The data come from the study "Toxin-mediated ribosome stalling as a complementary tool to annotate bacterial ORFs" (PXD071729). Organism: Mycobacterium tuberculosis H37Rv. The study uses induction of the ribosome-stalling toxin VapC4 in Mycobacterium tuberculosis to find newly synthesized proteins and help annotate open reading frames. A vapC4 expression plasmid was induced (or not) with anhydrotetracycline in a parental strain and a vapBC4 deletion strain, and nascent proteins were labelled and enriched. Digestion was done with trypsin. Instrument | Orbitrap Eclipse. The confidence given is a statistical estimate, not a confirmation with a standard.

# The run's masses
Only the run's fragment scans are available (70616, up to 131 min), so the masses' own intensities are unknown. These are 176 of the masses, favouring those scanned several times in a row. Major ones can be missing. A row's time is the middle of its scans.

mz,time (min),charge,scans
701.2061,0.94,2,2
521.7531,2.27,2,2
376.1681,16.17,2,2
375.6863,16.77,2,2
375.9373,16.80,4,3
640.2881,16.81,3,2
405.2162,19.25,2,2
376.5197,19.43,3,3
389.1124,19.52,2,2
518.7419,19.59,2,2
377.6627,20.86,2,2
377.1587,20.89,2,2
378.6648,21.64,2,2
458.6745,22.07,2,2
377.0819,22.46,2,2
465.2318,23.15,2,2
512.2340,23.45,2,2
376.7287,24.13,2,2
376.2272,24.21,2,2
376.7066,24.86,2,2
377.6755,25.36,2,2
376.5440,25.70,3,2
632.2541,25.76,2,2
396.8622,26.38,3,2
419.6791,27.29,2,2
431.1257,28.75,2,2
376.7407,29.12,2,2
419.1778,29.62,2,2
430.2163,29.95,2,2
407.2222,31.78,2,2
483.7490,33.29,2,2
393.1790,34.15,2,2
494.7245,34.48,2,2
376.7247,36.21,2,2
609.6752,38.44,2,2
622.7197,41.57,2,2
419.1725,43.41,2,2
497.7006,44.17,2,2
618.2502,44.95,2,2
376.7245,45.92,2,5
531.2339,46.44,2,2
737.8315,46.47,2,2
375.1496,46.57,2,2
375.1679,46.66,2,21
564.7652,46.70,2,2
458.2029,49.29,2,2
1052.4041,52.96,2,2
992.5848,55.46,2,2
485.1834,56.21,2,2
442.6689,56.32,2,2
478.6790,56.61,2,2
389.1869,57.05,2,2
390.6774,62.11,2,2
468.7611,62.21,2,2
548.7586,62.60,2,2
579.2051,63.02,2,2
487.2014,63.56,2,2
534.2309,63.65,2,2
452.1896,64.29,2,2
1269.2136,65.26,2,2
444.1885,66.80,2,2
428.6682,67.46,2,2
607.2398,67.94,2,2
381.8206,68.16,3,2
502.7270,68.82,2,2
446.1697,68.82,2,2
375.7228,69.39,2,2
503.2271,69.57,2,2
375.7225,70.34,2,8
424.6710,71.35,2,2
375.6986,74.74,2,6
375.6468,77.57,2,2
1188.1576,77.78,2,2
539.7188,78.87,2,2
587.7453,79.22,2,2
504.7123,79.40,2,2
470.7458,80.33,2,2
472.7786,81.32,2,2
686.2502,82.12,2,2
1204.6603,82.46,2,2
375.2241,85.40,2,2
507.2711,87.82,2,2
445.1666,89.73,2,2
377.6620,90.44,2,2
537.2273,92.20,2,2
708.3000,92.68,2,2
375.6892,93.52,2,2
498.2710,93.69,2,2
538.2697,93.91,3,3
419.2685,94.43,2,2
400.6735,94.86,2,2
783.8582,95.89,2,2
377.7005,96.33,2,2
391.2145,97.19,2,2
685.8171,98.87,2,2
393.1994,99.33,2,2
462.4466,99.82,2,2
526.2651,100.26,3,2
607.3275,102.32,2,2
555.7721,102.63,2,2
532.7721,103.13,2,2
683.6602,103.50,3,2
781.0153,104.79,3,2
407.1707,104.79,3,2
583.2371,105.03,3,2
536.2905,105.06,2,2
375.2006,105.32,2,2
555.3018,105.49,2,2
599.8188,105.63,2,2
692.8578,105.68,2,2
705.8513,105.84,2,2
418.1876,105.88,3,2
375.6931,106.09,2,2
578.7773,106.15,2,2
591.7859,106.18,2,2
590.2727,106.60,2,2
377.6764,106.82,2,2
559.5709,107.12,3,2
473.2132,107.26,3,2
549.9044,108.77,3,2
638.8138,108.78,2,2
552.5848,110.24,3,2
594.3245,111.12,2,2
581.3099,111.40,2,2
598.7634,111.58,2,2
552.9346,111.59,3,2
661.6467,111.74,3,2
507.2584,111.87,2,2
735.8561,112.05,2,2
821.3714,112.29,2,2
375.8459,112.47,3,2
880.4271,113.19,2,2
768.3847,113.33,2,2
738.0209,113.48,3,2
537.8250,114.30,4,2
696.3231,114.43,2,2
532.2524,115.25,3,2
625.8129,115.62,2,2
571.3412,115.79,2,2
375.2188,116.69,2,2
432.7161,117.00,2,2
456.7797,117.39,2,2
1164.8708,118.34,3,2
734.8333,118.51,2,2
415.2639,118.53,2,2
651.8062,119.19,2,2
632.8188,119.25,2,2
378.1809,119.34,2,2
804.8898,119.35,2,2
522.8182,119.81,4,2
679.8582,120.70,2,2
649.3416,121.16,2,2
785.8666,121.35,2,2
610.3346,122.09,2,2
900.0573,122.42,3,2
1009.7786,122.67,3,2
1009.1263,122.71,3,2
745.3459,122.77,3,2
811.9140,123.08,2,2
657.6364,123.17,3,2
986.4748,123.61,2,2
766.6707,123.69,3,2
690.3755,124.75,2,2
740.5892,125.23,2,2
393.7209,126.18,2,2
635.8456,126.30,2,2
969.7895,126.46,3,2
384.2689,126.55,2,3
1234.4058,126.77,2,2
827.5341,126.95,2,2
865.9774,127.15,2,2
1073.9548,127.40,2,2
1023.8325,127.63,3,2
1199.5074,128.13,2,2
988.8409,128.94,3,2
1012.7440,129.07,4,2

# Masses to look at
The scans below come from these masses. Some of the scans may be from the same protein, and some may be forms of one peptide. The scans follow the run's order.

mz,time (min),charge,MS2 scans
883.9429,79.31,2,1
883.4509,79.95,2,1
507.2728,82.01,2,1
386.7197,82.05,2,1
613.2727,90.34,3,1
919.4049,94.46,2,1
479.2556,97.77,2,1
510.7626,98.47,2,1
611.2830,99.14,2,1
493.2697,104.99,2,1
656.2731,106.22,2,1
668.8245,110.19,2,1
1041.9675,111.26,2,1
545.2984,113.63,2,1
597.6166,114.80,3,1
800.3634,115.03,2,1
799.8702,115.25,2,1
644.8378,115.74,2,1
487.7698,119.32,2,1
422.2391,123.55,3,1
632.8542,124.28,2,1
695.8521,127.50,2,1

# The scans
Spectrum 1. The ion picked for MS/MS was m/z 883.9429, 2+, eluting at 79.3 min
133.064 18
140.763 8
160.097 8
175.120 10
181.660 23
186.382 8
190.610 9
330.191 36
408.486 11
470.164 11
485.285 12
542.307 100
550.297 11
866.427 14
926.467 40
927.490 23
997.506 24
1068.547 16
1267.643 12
Suggested sequence: VNASQGAAAAPTAN(+0.98)GPGGVR (prob. 90%)
From: Elongation factor G-like protein (Rv0120c, P9WNM9) (or a close relative)
Fragment matches: 175.120 is y1, 485.285 is y5, 542.307 is y6, 926.467 is y10, 997.506 is y11, 1068.547 is y12, 1267.643 is y15

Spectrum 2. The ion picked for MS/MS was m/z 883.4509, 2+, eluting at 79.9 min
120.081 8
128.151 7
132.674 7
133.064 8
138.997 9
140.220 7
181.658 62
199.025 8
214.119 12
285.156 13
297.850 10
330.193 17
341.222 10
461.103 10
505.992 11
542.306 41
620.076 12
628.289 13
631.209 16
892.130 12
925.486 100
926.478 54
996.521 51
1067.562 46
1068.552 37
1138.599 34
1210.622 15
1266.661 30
Compared with scan 1, the neutral mass is about 0.98 Da lighter. The peaks in common include scan 1's y6. Shifted by that mass: that scan's y10 to 925.486, y11 to 996.521, y12 to 1067.562, y15 to 1266.661.
Suggested sequence: VNASQGAAAAPTANGPGGVR (prob. 90%)
From: Elongation factor G-like protein (Rv0120c, P9WNM9) (or a close relative)
Fragment matches: 542.306 is y6, 925.486 is y10, 996.521 is y11, 1067.562 is y12, 1138.599 is y13, 1266.661 is y15, 214.119 is b2, 285.156 is b3

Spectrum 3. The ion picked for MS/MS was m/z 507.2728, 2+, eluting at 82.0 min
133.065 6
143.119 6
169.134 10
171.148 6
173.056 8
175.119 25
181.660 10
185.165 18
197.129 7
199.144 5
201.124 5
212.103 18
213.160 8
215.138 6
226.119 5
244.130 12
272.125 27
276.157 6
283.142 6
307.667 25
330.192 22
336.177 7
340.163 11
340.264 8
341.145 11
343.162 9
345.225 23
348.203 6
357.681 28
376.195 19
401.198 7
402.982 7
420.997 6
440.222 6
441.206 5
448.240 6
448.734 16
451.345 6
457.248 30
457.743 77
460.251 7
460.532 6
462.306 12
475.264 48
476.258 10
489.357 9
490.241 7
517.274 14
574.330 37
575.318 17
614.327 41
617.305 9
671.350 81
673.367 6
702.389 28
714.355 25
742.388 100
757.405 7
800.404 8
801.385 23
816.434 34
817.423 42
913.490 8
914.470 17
Suggested sequence: VPN(+0.98)QVVSNR (prob. 99%)
From: Ribose-phosphate pyrophosphokinase (prs, P9WKE3)
Fragment matches: 175.119 is y1, 376.195 is y3, 475.264 is y4, 574.330 is y5, 702.389 is y6, 817.423 is y7, 914.470 is y8, 457.743 is y8++, 197.129 is b2, 457.248 is y4-H2O, 448.734 is y8-H2O++, 169.134 is a2, 341.145 is internal PN(+0.98)Q, 343.162 is internal N(+0.98)QV

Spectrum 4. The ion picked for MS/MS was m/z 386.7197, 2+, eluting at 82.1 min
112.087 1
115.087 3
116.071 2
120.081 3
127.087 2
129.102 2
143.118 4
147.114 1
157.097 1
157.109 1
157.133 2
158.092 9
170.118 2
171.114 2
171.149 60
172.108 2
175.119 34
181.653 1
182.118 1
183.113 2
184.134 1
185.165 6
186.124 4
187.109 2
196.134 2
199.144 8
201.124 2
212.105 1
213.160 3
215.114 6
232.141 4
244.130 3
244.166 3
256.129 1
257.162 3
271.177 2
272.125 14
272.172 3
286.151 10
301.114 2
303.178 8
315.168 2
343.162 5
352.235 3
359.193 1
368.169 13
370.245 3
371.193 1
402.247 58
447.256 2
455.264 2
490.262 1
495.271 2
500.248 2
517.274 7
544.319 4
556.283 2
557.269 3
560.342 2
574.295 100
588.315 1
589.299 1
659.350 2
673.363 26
Suggested sequence: VVGDVAGR (prob. 99%)
From: Ribose-phosphate pyrophosphokinase (prs, P9WKE3)
Fragment matches: 175.119 is y1, 232.141 is y2, 303.178 is y3, 402.247 is y4, 517.274 is y5, 574.295 is y6, 673.363 is y7, 199.144 is b2, 371.193 is b4, 157.109 is y1-H2O, 158.092 is y1-NH3, 215.114 is y2-NH3, 286.151 is y3-NH3, 500.248 is y5-NH3, 556.283 is y6-H2O, 557.269 is y6-NH3, 171.149 is a2, 129.102 is internal VG-CO, 143.118 is internal VA-CO, 157.097 is internal VG, 171.114 is internal VA, 272.125 is internal VGD, 343.162 is internal GDVA, 112.087 is imm(R-NH3)

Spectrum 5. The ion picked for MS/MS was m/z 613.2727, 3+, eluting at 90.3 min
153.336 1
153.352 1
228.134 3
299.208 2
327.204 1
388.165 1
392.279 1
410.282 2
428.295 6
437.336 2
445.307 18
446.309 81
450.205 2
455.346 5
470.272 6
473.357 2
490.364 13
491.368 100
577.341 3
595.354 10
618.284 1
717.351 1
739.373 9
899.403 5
Suggested sequence: DNYPDGNM(+15.99)VVVSPDSGR (prob. 60%)
From: Ribose-phosphate pyrophosphokinase (prs, P9WKE3), if the peptide is right
Fragment matches: 618.284 is y6, 717.351 is y7

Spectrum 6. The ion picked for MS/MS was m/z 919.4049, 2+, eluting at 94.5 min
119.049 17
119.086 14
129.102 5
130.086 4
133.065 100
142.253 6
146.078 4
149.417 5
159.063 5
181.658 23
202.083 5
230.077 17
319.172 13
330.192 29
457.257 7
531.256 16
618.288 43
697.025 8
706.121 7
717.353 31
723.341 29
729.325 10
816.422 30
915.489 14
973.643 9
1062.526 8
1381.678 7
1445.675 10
Suggested sequence: DNYPDGNM(+15.99)VVVSPDSGR (prob. 99%)
From: Ribose-phosphate pyrophosphokinase (prs, P9WKE3)
Fragment matches: 319.172 is y3, 531.256 is y5, 618.288 is y6, 717.353 is y7, 816.422 is y8, 915.489 is y9, 1062.526 is y10, 1445.675 is y14, 723.341 is y14++, 230.077 is b2, 1381.678 is y14-CH4SO, 202.083 is a2

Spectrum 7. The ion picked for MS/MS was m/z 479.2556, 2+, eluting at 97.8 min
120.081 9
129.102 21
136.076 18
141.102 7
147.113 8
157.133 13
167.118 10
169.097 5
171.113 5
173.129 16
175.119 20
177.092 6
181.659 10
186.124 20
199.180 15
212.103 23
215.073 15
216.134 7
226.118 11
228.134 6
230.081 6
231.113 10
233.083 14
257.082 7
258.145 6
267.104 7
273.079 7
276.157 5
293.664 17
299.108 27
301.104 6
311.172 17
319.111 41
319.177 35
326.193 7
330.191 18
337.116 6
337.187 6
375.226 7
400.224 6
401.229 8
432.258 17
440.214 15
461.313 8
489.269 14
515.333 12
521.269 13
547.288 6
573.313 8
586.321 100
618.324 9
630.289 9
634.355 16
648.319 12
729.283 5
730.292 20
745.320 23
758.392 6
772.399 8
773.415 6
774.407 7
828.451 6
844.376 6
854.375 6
Suggested sequence: (-17.03)-QFIPNVEK (prob. 99%)
From: Elongation factor G-like protein (Rv0120c, P9WNM9)
Fragment matches: 147.113 is y1, 276.157 is y2, 375.226 is y3, 489.269 is y4, 586.321 is y5, 293.664 is y5++, 129.102 is y1-H2O, 258.145 is y2-H2O, 231.113 is a2, 311.172 is internal PNV, 440.214 is internal PNVE, 120.081 is imm(F)

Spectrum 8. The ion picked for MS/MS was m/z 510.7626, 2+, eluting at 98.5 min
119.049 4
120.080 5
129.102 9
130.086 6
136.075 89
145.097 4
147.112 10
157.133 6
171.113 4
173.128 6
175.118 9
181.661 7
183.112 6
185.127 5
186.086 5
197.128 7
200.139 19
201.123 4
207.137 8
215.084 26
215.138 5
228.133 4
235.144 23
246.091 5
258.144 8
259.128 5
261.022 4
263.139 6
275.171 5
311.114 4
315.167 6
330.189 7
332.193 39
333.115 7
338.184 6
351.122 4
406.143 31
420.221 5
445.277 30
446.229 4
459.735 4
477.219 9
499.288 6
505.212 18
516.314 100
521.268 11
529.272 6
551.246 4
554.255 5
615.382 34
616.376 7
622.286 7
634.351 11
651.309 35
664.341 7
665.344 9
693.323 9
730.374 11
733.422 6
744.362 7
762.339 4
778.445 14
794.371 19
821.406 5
Suggested sequence: C(+39.99)VYVAIGQK (prob. 75%)
From: ATP synthase subunit alpha (atpA, P9WPU7), if the peptide is right
Fragment matches: 147.112 is y1, 275.171 is y2, 332.193 is y3, 445.277 is y4, 516.314 is y5, 615.382 is y6, 778.445 is y7, 406.143 is b3, 505.212 is b4, 129.102 is y1-H2O, 130.086 is y1-NH3, 258.144 is y2-NH3, 315.167 is y3-NH3, 499.288 is y5-NH3, 215.084 is a2, 477.219 is a4, 157.133 is internal AI-CO, 171.113 is internal VA, 185.127 is internal AI, 186.086 is internal GQ, 235.144 is internal VY-CO, 263.139 is internal VY, 136.075 is imm(Y)

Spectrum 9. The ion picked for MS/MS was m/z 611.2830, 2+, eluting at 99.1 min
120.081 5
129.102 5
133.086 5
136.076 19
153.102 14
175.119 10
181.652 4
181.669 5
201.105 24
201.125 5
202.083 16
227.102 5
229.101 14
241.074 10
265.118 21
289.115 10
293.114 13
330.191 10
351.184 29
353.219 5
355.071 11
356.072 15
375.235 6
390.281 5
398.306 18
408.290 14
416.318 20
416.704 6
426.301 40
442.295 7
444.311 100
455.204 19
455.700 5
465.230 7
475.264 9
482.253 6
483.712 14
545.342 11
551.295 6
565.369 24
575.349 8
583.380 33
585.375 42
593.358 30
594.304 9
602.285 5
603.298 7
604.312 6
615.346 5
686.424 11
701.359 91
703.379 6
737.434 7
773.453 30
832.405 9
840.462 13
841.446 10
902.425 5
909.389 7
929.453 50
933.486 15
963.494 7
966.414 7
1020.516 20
Suggested sequence: YEPMPESAAAR (prob. 99%)
From: Elongation factor G-like protein (Rv0120c, P9WNM9) (or a close relative)
Fragment matches: 175.119 is y1, 475.264 is y5, 604.312 is y6, 701.359 is y7, 351.184 is y7++, 832.405 is y8, 416.704 is y8++, 929.453 is y9, 465.230 is y9++, 293.114 is b2, 265.118 is a2, 136.076 is imm(Y)
Probably mixed in: SNSC(+57.02)STPITVR (2+), giving 202.083 is b2, 289.115 is b3, 375.235 is y3, 585.375 is y5, 686.424 is y6, 773.453 is y7, 933.486 is y8, 1020.516 is y9

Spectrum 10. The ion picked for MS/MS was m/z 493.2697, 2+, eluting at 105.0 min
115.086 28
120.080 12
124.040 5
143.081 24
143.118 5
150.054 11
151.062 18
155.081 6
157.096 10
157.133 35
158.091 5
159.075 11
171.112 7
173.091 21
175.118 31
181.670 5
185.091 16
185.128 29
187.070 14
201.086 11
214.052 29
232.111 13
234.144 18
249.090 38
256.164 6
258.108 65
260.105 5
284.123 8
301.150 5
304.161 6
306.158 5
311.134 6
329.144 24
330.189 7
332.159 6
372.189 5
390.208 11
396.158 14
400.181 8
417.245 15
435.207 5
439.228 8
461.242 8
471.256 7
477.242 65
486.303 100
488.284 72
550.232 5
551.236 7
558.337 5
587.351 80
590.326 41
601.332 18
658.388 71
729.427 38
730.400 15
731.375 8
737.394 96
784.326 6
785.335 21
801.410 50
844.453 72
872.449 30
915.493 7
Suggested sequence: LAAEDPTLR (prob. 99%)
From: Elongation factor G-like protein (Rv0120c, P9WNM9) (or a close relative)
Fragment matches: 175.118 is y1, 486.303 is y4, 601.332 is y5, 801.410 is y7, 872.449 is y8, 185.128 is b2, 256.164 is b3, 158.091 is y1-NH3, 157.133 is a2
Probably mixed in: AADAAVALER (2+), giving 143.081 is b2, 258.108 is b3, 304.161 is y2, 329.144 is b4, 400.181 is b5, 417.245 is y3, 488.284 is y4, 587.351 is y5, 658.388 is y6, 729.427 is y7, 844.453 is y8, 915.493 is y9

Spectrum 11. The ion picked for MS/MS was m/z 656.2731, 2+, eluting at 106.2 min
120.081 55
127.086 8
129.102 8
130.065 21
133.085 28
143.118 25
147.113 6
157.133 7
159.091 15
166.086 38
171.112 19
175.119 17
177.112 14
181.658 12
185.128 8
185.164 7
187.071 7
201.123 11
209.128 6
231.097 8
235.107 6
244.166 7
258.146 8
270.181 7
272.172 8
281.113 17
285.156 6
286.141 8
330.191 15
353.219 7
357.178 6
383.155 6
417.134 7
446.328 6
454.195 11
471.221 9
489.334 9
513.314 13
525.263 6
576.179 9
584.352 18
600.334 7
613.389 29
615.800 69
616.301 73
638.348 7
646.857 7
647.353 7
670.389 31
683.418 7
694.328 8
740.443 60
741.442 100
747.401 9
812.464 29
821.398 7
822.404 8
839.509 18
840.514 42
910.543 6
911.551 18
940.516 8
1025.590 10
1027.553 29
Suggested sequence: AVVTEDDDWDF (prob. 90%)
From: Ribonucleoside-diphosphate reductase subunit beta nrdF2 (nrdF2, P9WH71)
Fragment matches: 166.086 is y1, 281.113 is y2, 171.112 is b2, 270.181 is b3, 353.219 is b4-H2O, 143.118 is a2, 120.081 is imm(F), 159.091 is imm(W)

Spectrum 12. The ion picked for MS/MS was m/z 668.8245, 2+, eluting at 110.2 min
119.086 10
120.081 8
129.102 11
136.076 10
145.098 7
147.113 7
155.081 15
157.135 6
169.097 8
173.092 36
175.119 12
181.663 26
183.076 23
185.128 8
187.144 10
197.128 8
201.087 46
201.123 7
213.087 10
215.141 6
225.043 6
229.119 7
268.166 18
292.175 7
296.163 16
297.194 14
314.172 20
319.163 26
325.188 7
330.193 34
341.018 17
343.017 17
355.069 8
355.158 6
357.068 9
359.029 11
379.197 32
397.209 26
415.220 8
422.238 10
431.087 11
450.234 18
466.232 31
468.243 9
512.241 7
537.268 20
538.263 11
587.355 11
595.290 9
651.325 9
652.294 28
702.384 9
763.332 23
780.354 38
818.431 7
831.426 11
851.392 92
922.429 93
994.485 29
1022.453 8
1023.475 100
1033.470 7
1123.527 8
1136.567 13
Suggested sequence: EALTAAQDAFGDK (prob. 99%)
From: Elongation factor G-like protein (Rv0120c, P9WNM9) (or a close relative)
Fragment matches: 147.113 is y1, 319.163 is y3, 466.232 is y4, 537.268 is y5, 652.294 is y6, 780.354 is y7, 851.392 is y8, 922.429 is y9, 1023.475 is y10, 512.241 is y10++, 1136.567 is y11, 201.087 is b2, 314.172 is b3, 415.220 is b4, 129.102 is y1-H2O, 763.332 is y7-NH3, 183.076 is b2-H2O, 296.163 is b3-H2O, 397.209 is b4-H2O, 468.243 is b5-H2O, 173.092 is a2, 157.135 is internal AL-CO, 185.128 is internal AL, 187.144 is internal LT-CO, 197.128 is internal LT-H2O, 215.141 is internal LT, 120.081 is imm(F)

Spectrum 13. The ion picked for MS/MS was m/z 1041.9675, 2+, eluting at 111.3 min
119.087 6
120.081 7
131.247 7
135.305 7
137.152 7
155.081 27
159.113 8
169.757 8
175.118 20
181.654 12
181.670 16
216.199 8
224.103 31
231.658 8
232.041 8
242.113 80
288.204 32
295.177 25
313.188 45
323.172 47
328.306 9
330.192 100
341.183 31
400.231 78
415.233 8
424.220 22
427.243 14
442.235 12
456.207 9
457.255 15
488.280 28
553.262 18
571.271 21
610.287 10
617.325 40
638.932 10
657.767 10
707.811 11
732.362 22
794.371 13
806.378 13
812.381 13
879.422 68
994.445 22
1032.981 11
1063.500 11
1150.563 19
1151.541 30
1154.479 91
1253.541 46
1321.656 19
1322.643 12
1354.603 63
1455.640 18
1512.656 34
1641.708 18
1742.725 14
Suggested sequence: PGSVTEGTTVC(+57.02)DFDEAEIR (prob. 99%)
From: Elongation factor G-like protein (Rv0120c, P9WNM9) (or a close relative)
Fragment matches: 175.118 is y1, 288.204 is y2, 488.280 is y4, 617.325 is y5, 732.362 is y6, 879.422 is y7, 994.445 is y8, 1154.479 is y9, 1253.541 is y10, 1354.603 is y11, 1455.640 is y12, 1512.656 is y13, 1641.708 is y14, 155.081 is b2, 242.113 is b3, 341.183 is b4, 442.235 is b5, 571.271 is b6, 224.103 is b3-H2O, 323.172 is b4-H2O, 424.220 is b5-H2O, 553.262 is b6-H2O, 610.287 is b7-H2O, 812.381 is b9-H2O, 313.188 is a4, 120.081 is imm(F)

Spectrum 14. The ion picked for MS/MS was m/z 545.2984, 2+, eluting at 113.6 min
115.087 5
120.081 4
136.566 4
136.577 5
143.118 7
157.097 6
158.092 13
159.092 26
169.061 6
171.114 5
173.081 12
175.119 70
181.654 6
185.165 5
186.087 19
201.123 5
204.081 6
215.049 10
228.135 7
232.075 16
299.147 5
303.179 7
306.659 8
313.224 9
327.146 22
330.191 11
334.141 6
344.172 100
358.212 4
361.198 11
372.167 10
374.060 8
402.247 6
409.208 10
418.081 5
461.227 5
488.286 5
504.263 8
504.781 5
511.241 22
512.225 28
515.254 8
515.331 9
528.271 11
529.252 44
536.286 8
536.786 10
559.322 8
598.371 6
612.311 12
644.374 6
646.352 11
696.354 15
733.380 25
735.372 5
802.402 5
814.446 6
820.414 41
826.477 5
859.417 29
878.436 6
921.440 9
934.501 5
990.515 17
Suggested sequence: VGLSSSALAER (prob. 99%)
From: Probable conserved ATP-binding protein ABC transporter (Rv3041c, I6YF11)
Fragment matches: 175.119 is y1, 488.286 is y4, 559.322 is y5, 646.352 is y6, 733.380 is y7, 820.414 is y8, 990.515 is y10, 157.097 is b2, 158.092 is y1-NH3, 802.402 is y8-H2O, 536.286 is p-H2O++, 536.786 is p-NH3++

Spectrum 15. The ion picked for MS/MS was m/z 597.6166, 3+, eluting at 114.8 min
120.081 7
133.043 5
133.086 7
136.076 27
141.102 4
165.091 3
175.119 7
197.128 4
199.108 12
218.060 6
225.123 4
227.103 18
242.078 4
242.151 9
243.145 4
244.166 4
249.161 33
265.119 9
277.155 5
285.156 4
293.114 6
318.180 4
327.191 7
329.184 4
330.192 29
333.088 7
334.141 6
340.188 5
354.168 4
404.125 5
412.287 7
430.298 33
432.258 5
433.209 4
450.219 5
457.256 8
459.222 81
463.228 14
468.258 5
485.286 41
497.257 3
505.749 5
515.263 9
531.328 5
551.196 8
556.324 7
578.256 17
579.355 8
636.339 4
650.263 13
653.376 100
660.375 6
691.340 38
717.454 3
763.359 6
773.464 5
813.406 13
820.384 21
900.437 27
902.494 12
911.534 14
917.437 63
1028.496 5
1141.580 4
Suggested sequence: GC(+57.02)DAFVLQSC(+57.02)PAPVNR (prob. 99%)
From: Ribose-phosphate pyrophosphokinase (prs, P9WKE3)
Fragment matches: 175.119 is y1, 485.286 is y4, 243.145 is y4++, 556.324 is y5, 653.376 is y6, 327.191 is y6++, 813.406 is y7, 900.437 is y8, 1028.496 is y9, 1141.580 is y10, 218.060 is b2, 333.088 is b3, 404.125 is b4, 551.196 is b5, 650.263 is b6, 468.258 is y4-NH3, 505.749 is y9-H2O++, 318.180 is internal AFV, 329.184 is internal LQS, 334.141 is internal DAF, 433.209 is internal DAFV, 120.081 is imm(F), 133.043 is imm(C(cam))

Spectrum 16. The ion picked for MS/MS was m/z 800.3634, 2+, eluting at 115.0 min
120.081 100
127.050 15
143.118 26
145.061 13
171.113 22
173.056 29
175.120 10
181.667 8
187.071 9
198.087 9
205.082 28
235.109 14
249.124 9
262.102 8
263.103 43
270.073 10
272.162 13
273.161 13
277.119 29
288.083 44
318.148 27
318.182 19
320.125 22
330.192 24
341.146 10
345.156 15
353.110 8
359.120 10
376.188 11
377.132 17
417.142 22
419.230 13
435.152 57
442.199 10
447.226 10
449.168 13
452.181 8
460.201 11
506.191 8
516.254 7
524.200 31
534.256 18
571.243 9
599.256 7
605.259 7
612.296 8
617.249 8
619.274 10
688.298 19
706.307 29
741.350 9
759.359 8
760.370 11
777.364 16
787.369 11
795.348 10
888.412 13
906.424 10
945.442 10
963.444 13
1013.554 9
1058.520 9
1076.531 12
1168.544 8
Suggested sequence: AVFEN(+0.98)GSVTGLFDGDA (prob. 95%)
From: Ribose-phosphate pyrophosphokinase (prs, P9WKE3)
Fragment matches: 205.082 is y2, 262.102 is y3, 377.132 is y4, 524.200 is y5, 795.348 is y8, 171.113 is b2, 318.182 is b3, 447.226 is b4, 619.274 is b6, 706.307 is b7, 906.424 is b9, 963.444 is b10, 1076.531 is b11, 187.071 is y2-H2O, 359.120 is y4-H2O, 506.191 is y5-H2O, 688.298 is b7-H2O, 787.369 is b8-H2O, 888.412 is b9-H2O, 945.442 is b10-H2O, 1058.520 is b11-H2O, 143.118 is a2, 419.230 is a4, 127.050 is internal GS-H2O, 145.061 is internal GS, 173.056 is internal N(+0.98)G, 235.109 is internal FD-CO, 249.124 is internal FE-CO, 263.103 is internal FD, 272.162 is internal TGL, 277.119 is internal FE, 288.083 is internal DGD, 320.125 is internal FDG, 376.188 is internal VFE, 435.152 is internal FDGD, 449.168 is internal FEN(+0.98)G, 120.081 is imm(F)

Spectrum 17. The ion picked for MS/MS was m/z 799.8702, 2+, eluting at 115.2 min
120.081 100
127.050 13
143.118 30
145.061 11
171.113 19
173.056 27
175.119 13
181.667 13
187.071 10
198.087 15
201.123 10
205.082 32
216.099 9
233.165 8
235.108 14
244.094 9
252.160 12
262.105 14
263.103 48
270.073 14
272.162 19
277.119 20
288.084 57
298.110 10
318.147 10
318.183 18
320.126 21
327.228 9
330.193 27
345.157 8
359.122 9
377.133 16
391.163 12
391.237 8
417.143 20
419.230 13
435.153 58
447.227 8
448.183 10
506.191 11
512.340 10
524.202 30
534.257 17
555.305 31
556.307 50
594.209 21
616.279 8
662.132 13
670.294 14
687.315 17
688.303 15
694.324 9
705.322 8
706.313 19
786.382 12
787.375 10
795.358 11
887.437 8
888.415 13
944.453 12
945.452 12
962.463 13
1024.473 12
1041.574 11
Against scan 16, this peptide measures about 0.99 Da lighter. The peaks in common include that scan's b2, b3, b4, y2, y3, y4, y5 and y8. Shifted by that mass: that scan's b7 to 705.322, b10 to 962.463.
Suggested sequence: AVFENGSVTGLFDGDA (prob. 99%)
From: Ribose-phosphate pyrophosphokinase (prs, P9WKE3)
Fragment matches: 205.082 is y2, 262.105 is y3, 377.133 is y4, 524.202 is y5, 795.358 is y8, 171.113 is b2, 318.183 is b3, 447.227 is b4, 705.322 is b7, 962.463 is b10, 187.071 is y2-H2O, 244.094 is y3-H2O, 359.122 is y4-H2O, 506.191 is y5-H2O, 687.315 is b7-H2O, 688.303 is b7-NH3, 786.382 is b8-H2O, 787.375 is b8-NH3, 887.437 is b9-H2O, 888.415 is b9-NH3, 944.453 is b10-H2O, 143.118 is a2, 419.230 is a4, 272.162 is internal TGL, 288.084 is internal DGD, 320.126 is internal FDG, 391.163 is internal FEN, 435.153 is internal FDGD, 448.183 is internal FENG, 120.081 is imm(F), 945.452 is b10-H2O M+1

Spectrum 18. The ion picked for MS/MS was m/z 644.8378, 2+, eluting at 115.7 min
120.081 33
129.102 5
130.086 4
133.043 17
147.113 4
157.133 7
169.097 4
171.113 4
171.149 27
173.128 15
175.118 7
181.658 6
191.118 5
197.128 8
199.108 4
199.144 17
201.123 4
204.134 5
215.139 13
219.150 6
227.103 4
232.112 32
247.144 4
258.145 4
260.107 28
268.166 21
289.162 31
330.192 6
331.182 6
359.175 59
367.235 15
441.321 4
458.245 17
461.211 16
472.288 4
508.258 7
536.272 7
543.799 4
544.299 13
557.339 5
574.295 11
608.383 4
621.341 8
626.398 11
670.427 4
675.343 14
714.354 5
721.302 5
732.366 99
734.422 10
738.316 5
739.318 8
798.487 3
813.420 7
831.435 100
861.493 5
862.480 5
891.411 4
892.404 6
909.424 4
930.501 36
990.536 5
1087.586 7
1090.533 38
Suggested sequence: VVC(+57.02)VVGTIGDGGR (prob. 99%)
From: Probable O-methyltransferase Rv1703c (Rv1703c, L0TAD5)
Fragment matches: 175.118 is y1, 289.162 is y3, 461.211 is y5, 574.295 is y6, 675.343 is y7, 732.366 is y8, 831.435 is y9, 930.501 is y10, 1090.533 is y11, 199.144 is b2, 359.175 is b3, 458.245 is b4, 714.354 is y8-H2O, 813.420 is y9-H2O, 171.149 is a2, 331.182 is a3, 171.113 is internal IG, 197.128 is internal TI-H2O, 215.139 is internal TI, 232.112 is internal VC(+57.02)-CO, 258.145 is internal VGT, 260.107 is internal VC(+57.02), 133.043 is imm(C(cam))

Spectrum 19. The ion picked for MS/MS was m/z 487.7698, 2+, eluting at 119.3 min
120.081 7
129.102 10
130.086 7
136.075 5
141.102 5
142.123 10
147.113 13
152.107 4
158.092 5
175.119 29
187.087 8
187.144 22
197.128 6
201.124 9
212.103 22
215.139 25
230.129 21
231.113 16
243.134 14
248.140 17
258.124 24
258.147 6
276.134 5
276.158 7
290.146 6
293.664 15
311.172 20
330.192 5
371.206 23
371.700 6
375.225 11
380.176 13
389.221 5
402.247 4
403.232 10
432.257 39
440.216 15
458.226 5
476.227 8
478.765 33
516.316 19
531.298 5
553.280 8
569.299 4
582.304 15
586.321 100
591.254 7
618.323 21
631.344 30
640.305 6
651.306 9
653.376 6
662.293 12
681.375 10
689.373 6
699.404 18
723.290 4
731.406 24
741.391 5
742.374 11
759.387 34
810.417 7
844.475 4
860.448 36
Against scan 7, this peptide measures about 17.03 Da heavier. Recurring here: that scan's y1, y2, y3, y5 and y5++.
Suggested sequence: QFIPNVEK (prob. 99%)
From: Elongation factor G-like protein (Rv0120c, P9WNM9)
Fragment matches: 147.113 is y1, 276.158 is y2, 375.225 is y3, 586.321 is y5, 293.664 is y5++, 699.404 is y6, 276.134 is b2, 389.221 is b3, 129.102 is y1-H2O, 130.086 is y1-NH3, 258.147 is y2-H2O, 569.299 is y5-NH3, 258.124 is b2-H2O, 371.206 is b3-H2O, 582.304 is b5-H2O, 681.375 is b6-H2O, 810.417 is b7-H2O, 248.140 is a2, 478.765 is p-H2O++, 311.172 is internal PNV, 440.216 is internal PNVE, 120.081 is imm(F)
Probably mixed in: ITQDLLDR (2+), giving 175.119 is y1, 215.139 is b2, 290.146 is y2, 403.232 is y3, 458.226 is b4, 516.316 is y4, 631.344 is y5, 860.448 is y7

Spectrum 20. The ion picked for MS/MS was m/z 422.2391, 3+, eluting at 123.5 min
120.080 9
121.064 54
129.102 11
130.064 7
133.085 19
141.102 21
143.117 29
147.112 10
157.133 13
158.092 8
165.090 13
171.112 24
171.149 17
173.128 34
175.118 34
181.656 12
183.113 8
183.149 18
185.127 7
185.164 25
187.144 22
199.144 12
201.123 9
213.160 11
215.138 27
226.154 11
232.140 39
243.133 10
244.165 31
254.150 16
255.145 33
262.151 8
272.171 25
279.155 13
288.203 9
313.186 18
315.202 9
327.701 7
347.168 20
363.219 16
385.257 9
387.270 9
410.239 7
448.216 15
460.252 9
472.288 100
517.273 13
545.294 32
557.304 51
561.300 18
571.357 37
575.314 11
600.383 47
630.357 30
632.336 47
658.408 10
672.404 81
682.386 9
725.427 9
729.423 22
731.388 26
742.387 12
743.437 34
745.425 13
Suggested sequence: VVNPLGQPIDGR (prob. 99%)
From: ATP synthase subunit alpha (atpA, P9WPU7)
Fragment matches: 175.118 is y1, 232.140 is y2, 347.168 is y3, 460.252 is y4, 557.304 is y5, 279.155 is y5++, 742.387 is y7, 199.144 is b2, 313.186 is b3, 410.239 is b4, 158.092 is y1-NH3, 171.149 is a2
Probably mixed in: VATVSLPR (2+), giving 171.112 is b2, 272.171 is y2, 385.257 is y3, 472.288 is y4, 571.357 is y5, 672.404 is y6, 743.437 is y7

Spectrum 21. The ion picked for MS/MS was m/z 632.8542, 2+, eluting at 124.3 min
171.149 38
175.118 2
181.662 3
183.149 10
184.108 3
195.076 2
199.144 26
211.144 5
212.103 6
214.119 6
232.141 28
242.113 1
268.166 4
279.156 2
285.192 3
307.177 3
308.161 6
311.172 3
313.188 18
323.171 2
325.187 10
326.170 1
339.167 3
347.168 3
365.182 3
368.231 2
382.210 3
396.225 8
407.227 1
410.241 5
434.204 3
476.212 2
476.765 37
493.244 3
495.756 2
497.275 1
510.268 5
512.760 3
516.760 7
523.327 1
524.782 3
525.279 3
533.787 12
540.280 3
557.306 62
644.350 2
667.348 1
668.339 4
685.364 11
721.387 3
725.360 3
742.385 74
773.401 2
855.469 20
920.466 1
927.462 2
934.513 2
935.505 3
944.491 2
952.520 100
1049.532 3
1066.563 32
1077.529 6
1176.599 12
Same neutral mass as scan 20, at another charge. Recurring here: that scan's b2, b3, b4, y1, y2, y3, y5 and y7.
Suggested sequence: VVNPLGQPIDGR (prob. 99%)
From: ATP synthase subunit alpha (atpA, P9WPU7)
Fragment matches: 175.118 is y1, 232.141 is y2, 347.168 is y3, 557.306 is y5, 685.364 is y6, 742.385 is y7, 855.469 is y8, 952.520 is y9, 476.765 is y9++, 1066.563 is y10, 533.787 is y10++, 199.144 is b2, 313.188 is b3, 410.241 is b4, 523.327 is b5, 540.280 is y5-NH3, 667.348 is y6-H2O, 668.339 is y6-NH3, 725.360 is y7-NH3, 934.513 is y9-H2O, 935.505 is y9-NH3, 1049.532 is y10-NH3, 524.782 is y10-H2O++, 525.279 is y10-NH3++, 171.149 is a2, 285.192 is a3, 183.149 is internal PL-CO, 184.108 is internal NP-CO, 211.144 is internal PL, 212.103 is internal NP, 214.119 is internal VN, 268.166 is internal PLG, 311.172 is internal VNP, 325.187 is internal NPL, 326.170 is internal PID, 382.210 is internal NPLG, 396.225 is internal PLGQ

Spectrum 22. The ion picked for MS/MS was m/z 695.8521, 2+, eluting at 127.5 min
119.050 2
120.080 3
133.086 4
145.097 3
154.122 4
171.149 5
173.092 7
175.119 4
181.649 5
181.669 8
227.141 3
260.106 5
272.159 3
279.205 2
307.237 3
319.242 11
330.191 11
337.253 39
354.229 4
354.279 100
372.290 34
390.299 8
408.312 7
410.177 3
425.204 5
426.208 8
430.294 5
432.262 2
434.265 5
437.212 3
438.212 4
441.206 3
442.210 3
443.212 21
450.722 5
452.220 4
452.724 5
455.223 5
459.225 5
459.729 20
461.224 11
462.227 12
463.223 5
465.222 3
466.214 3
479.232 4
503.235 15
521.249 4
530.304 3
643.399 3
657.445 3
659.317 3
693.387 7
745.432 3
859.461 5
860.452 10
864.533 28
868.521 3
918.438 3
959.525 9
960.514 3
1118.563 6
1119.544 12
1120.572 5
Suggested sequence: unassigned

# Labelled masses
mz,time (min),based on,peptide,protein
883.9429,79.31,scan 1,VNASQGAAAAPTAN(+0.98)GPGGVR,Rv0120c (or a close relative)
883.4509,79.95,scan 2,VNASQGAAAAPTANGPGGVR,Rv0120c (or a close relative)
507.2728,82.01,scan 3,VPN(+0.98)QVVSNR,prs
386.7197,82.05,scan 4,VVGDVAGR,prs
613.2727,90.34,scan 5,DNYPDGNM(+15.99)VVVSPDSGR (uncertain),"prs, if the peptide is right"
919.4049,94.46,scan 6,DNYPDGNM(+15.99)VVVSPDSGR,prs
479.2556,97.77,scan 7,(-17.03)-QFIPNVEK,Rv0120c
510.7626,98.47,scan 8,C(+39.99)VYVAIGQK (uncertain),"atpA, if the peptide is right"
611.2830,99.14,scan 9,YEPMPESAAAR,Rv0120c (or a close relative)
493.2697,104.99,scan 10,LAAEDPTLR,Rv0120c (or a close relative)
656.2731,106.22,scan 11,AVVTEDDDWDF,nrdF2
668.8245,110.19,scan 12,EALTAAQDAFGDK,Rv0120c (or a close relative)
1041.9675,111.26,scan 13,PGSVTEGTTVC(+57.02)DFDEAEIR,Rv0120c (or a close relative)
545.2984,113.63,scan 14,VGLSSSALAER,Probable conserved ATP-binding protein ABC transporter (I6YF11)
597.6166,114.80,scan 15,GC(+57.02)DAFVLQSC(+57.02)PAPVNR,prs
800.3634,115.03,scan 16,AVFEN(+0.98)GSVTGLFDGDA,prs
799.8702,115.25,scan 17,AVFENGSVTGLFDGDA,prs
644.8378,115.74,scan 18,VVC(+57.02)VVGTIGDGGR,Rv1703c
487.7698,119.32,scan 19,QFIPNVEK,Rv0120c
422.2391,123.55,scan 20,VVNPLGQPIDGR,atpA
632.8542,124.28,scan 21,VVNPLGQPIDGR,atpA
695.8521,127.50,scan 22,unknown,-

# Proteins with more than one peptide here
- Scans 1, 2, 7, 9, 10, 12, 13 and 19: 6 peptides of Elongation factor G-like protein (Rv0120c, P9WNM9). These scans cover residues 5-24, 53-71, 159-171, 452-460, 558-565 and 698-708 of its 714 residues. 5 of the peptides could also come from a close relative.
- Scans 3, 4, 6, 15, 16 and 17: 5 peptides of Ribose-phosphate pyrophosphokinase (prs, P9WKE3). These scans cover residues 58-73, 165-181, 208-224 and 311-326 of its 326 residues. Scan 5 may belong here too.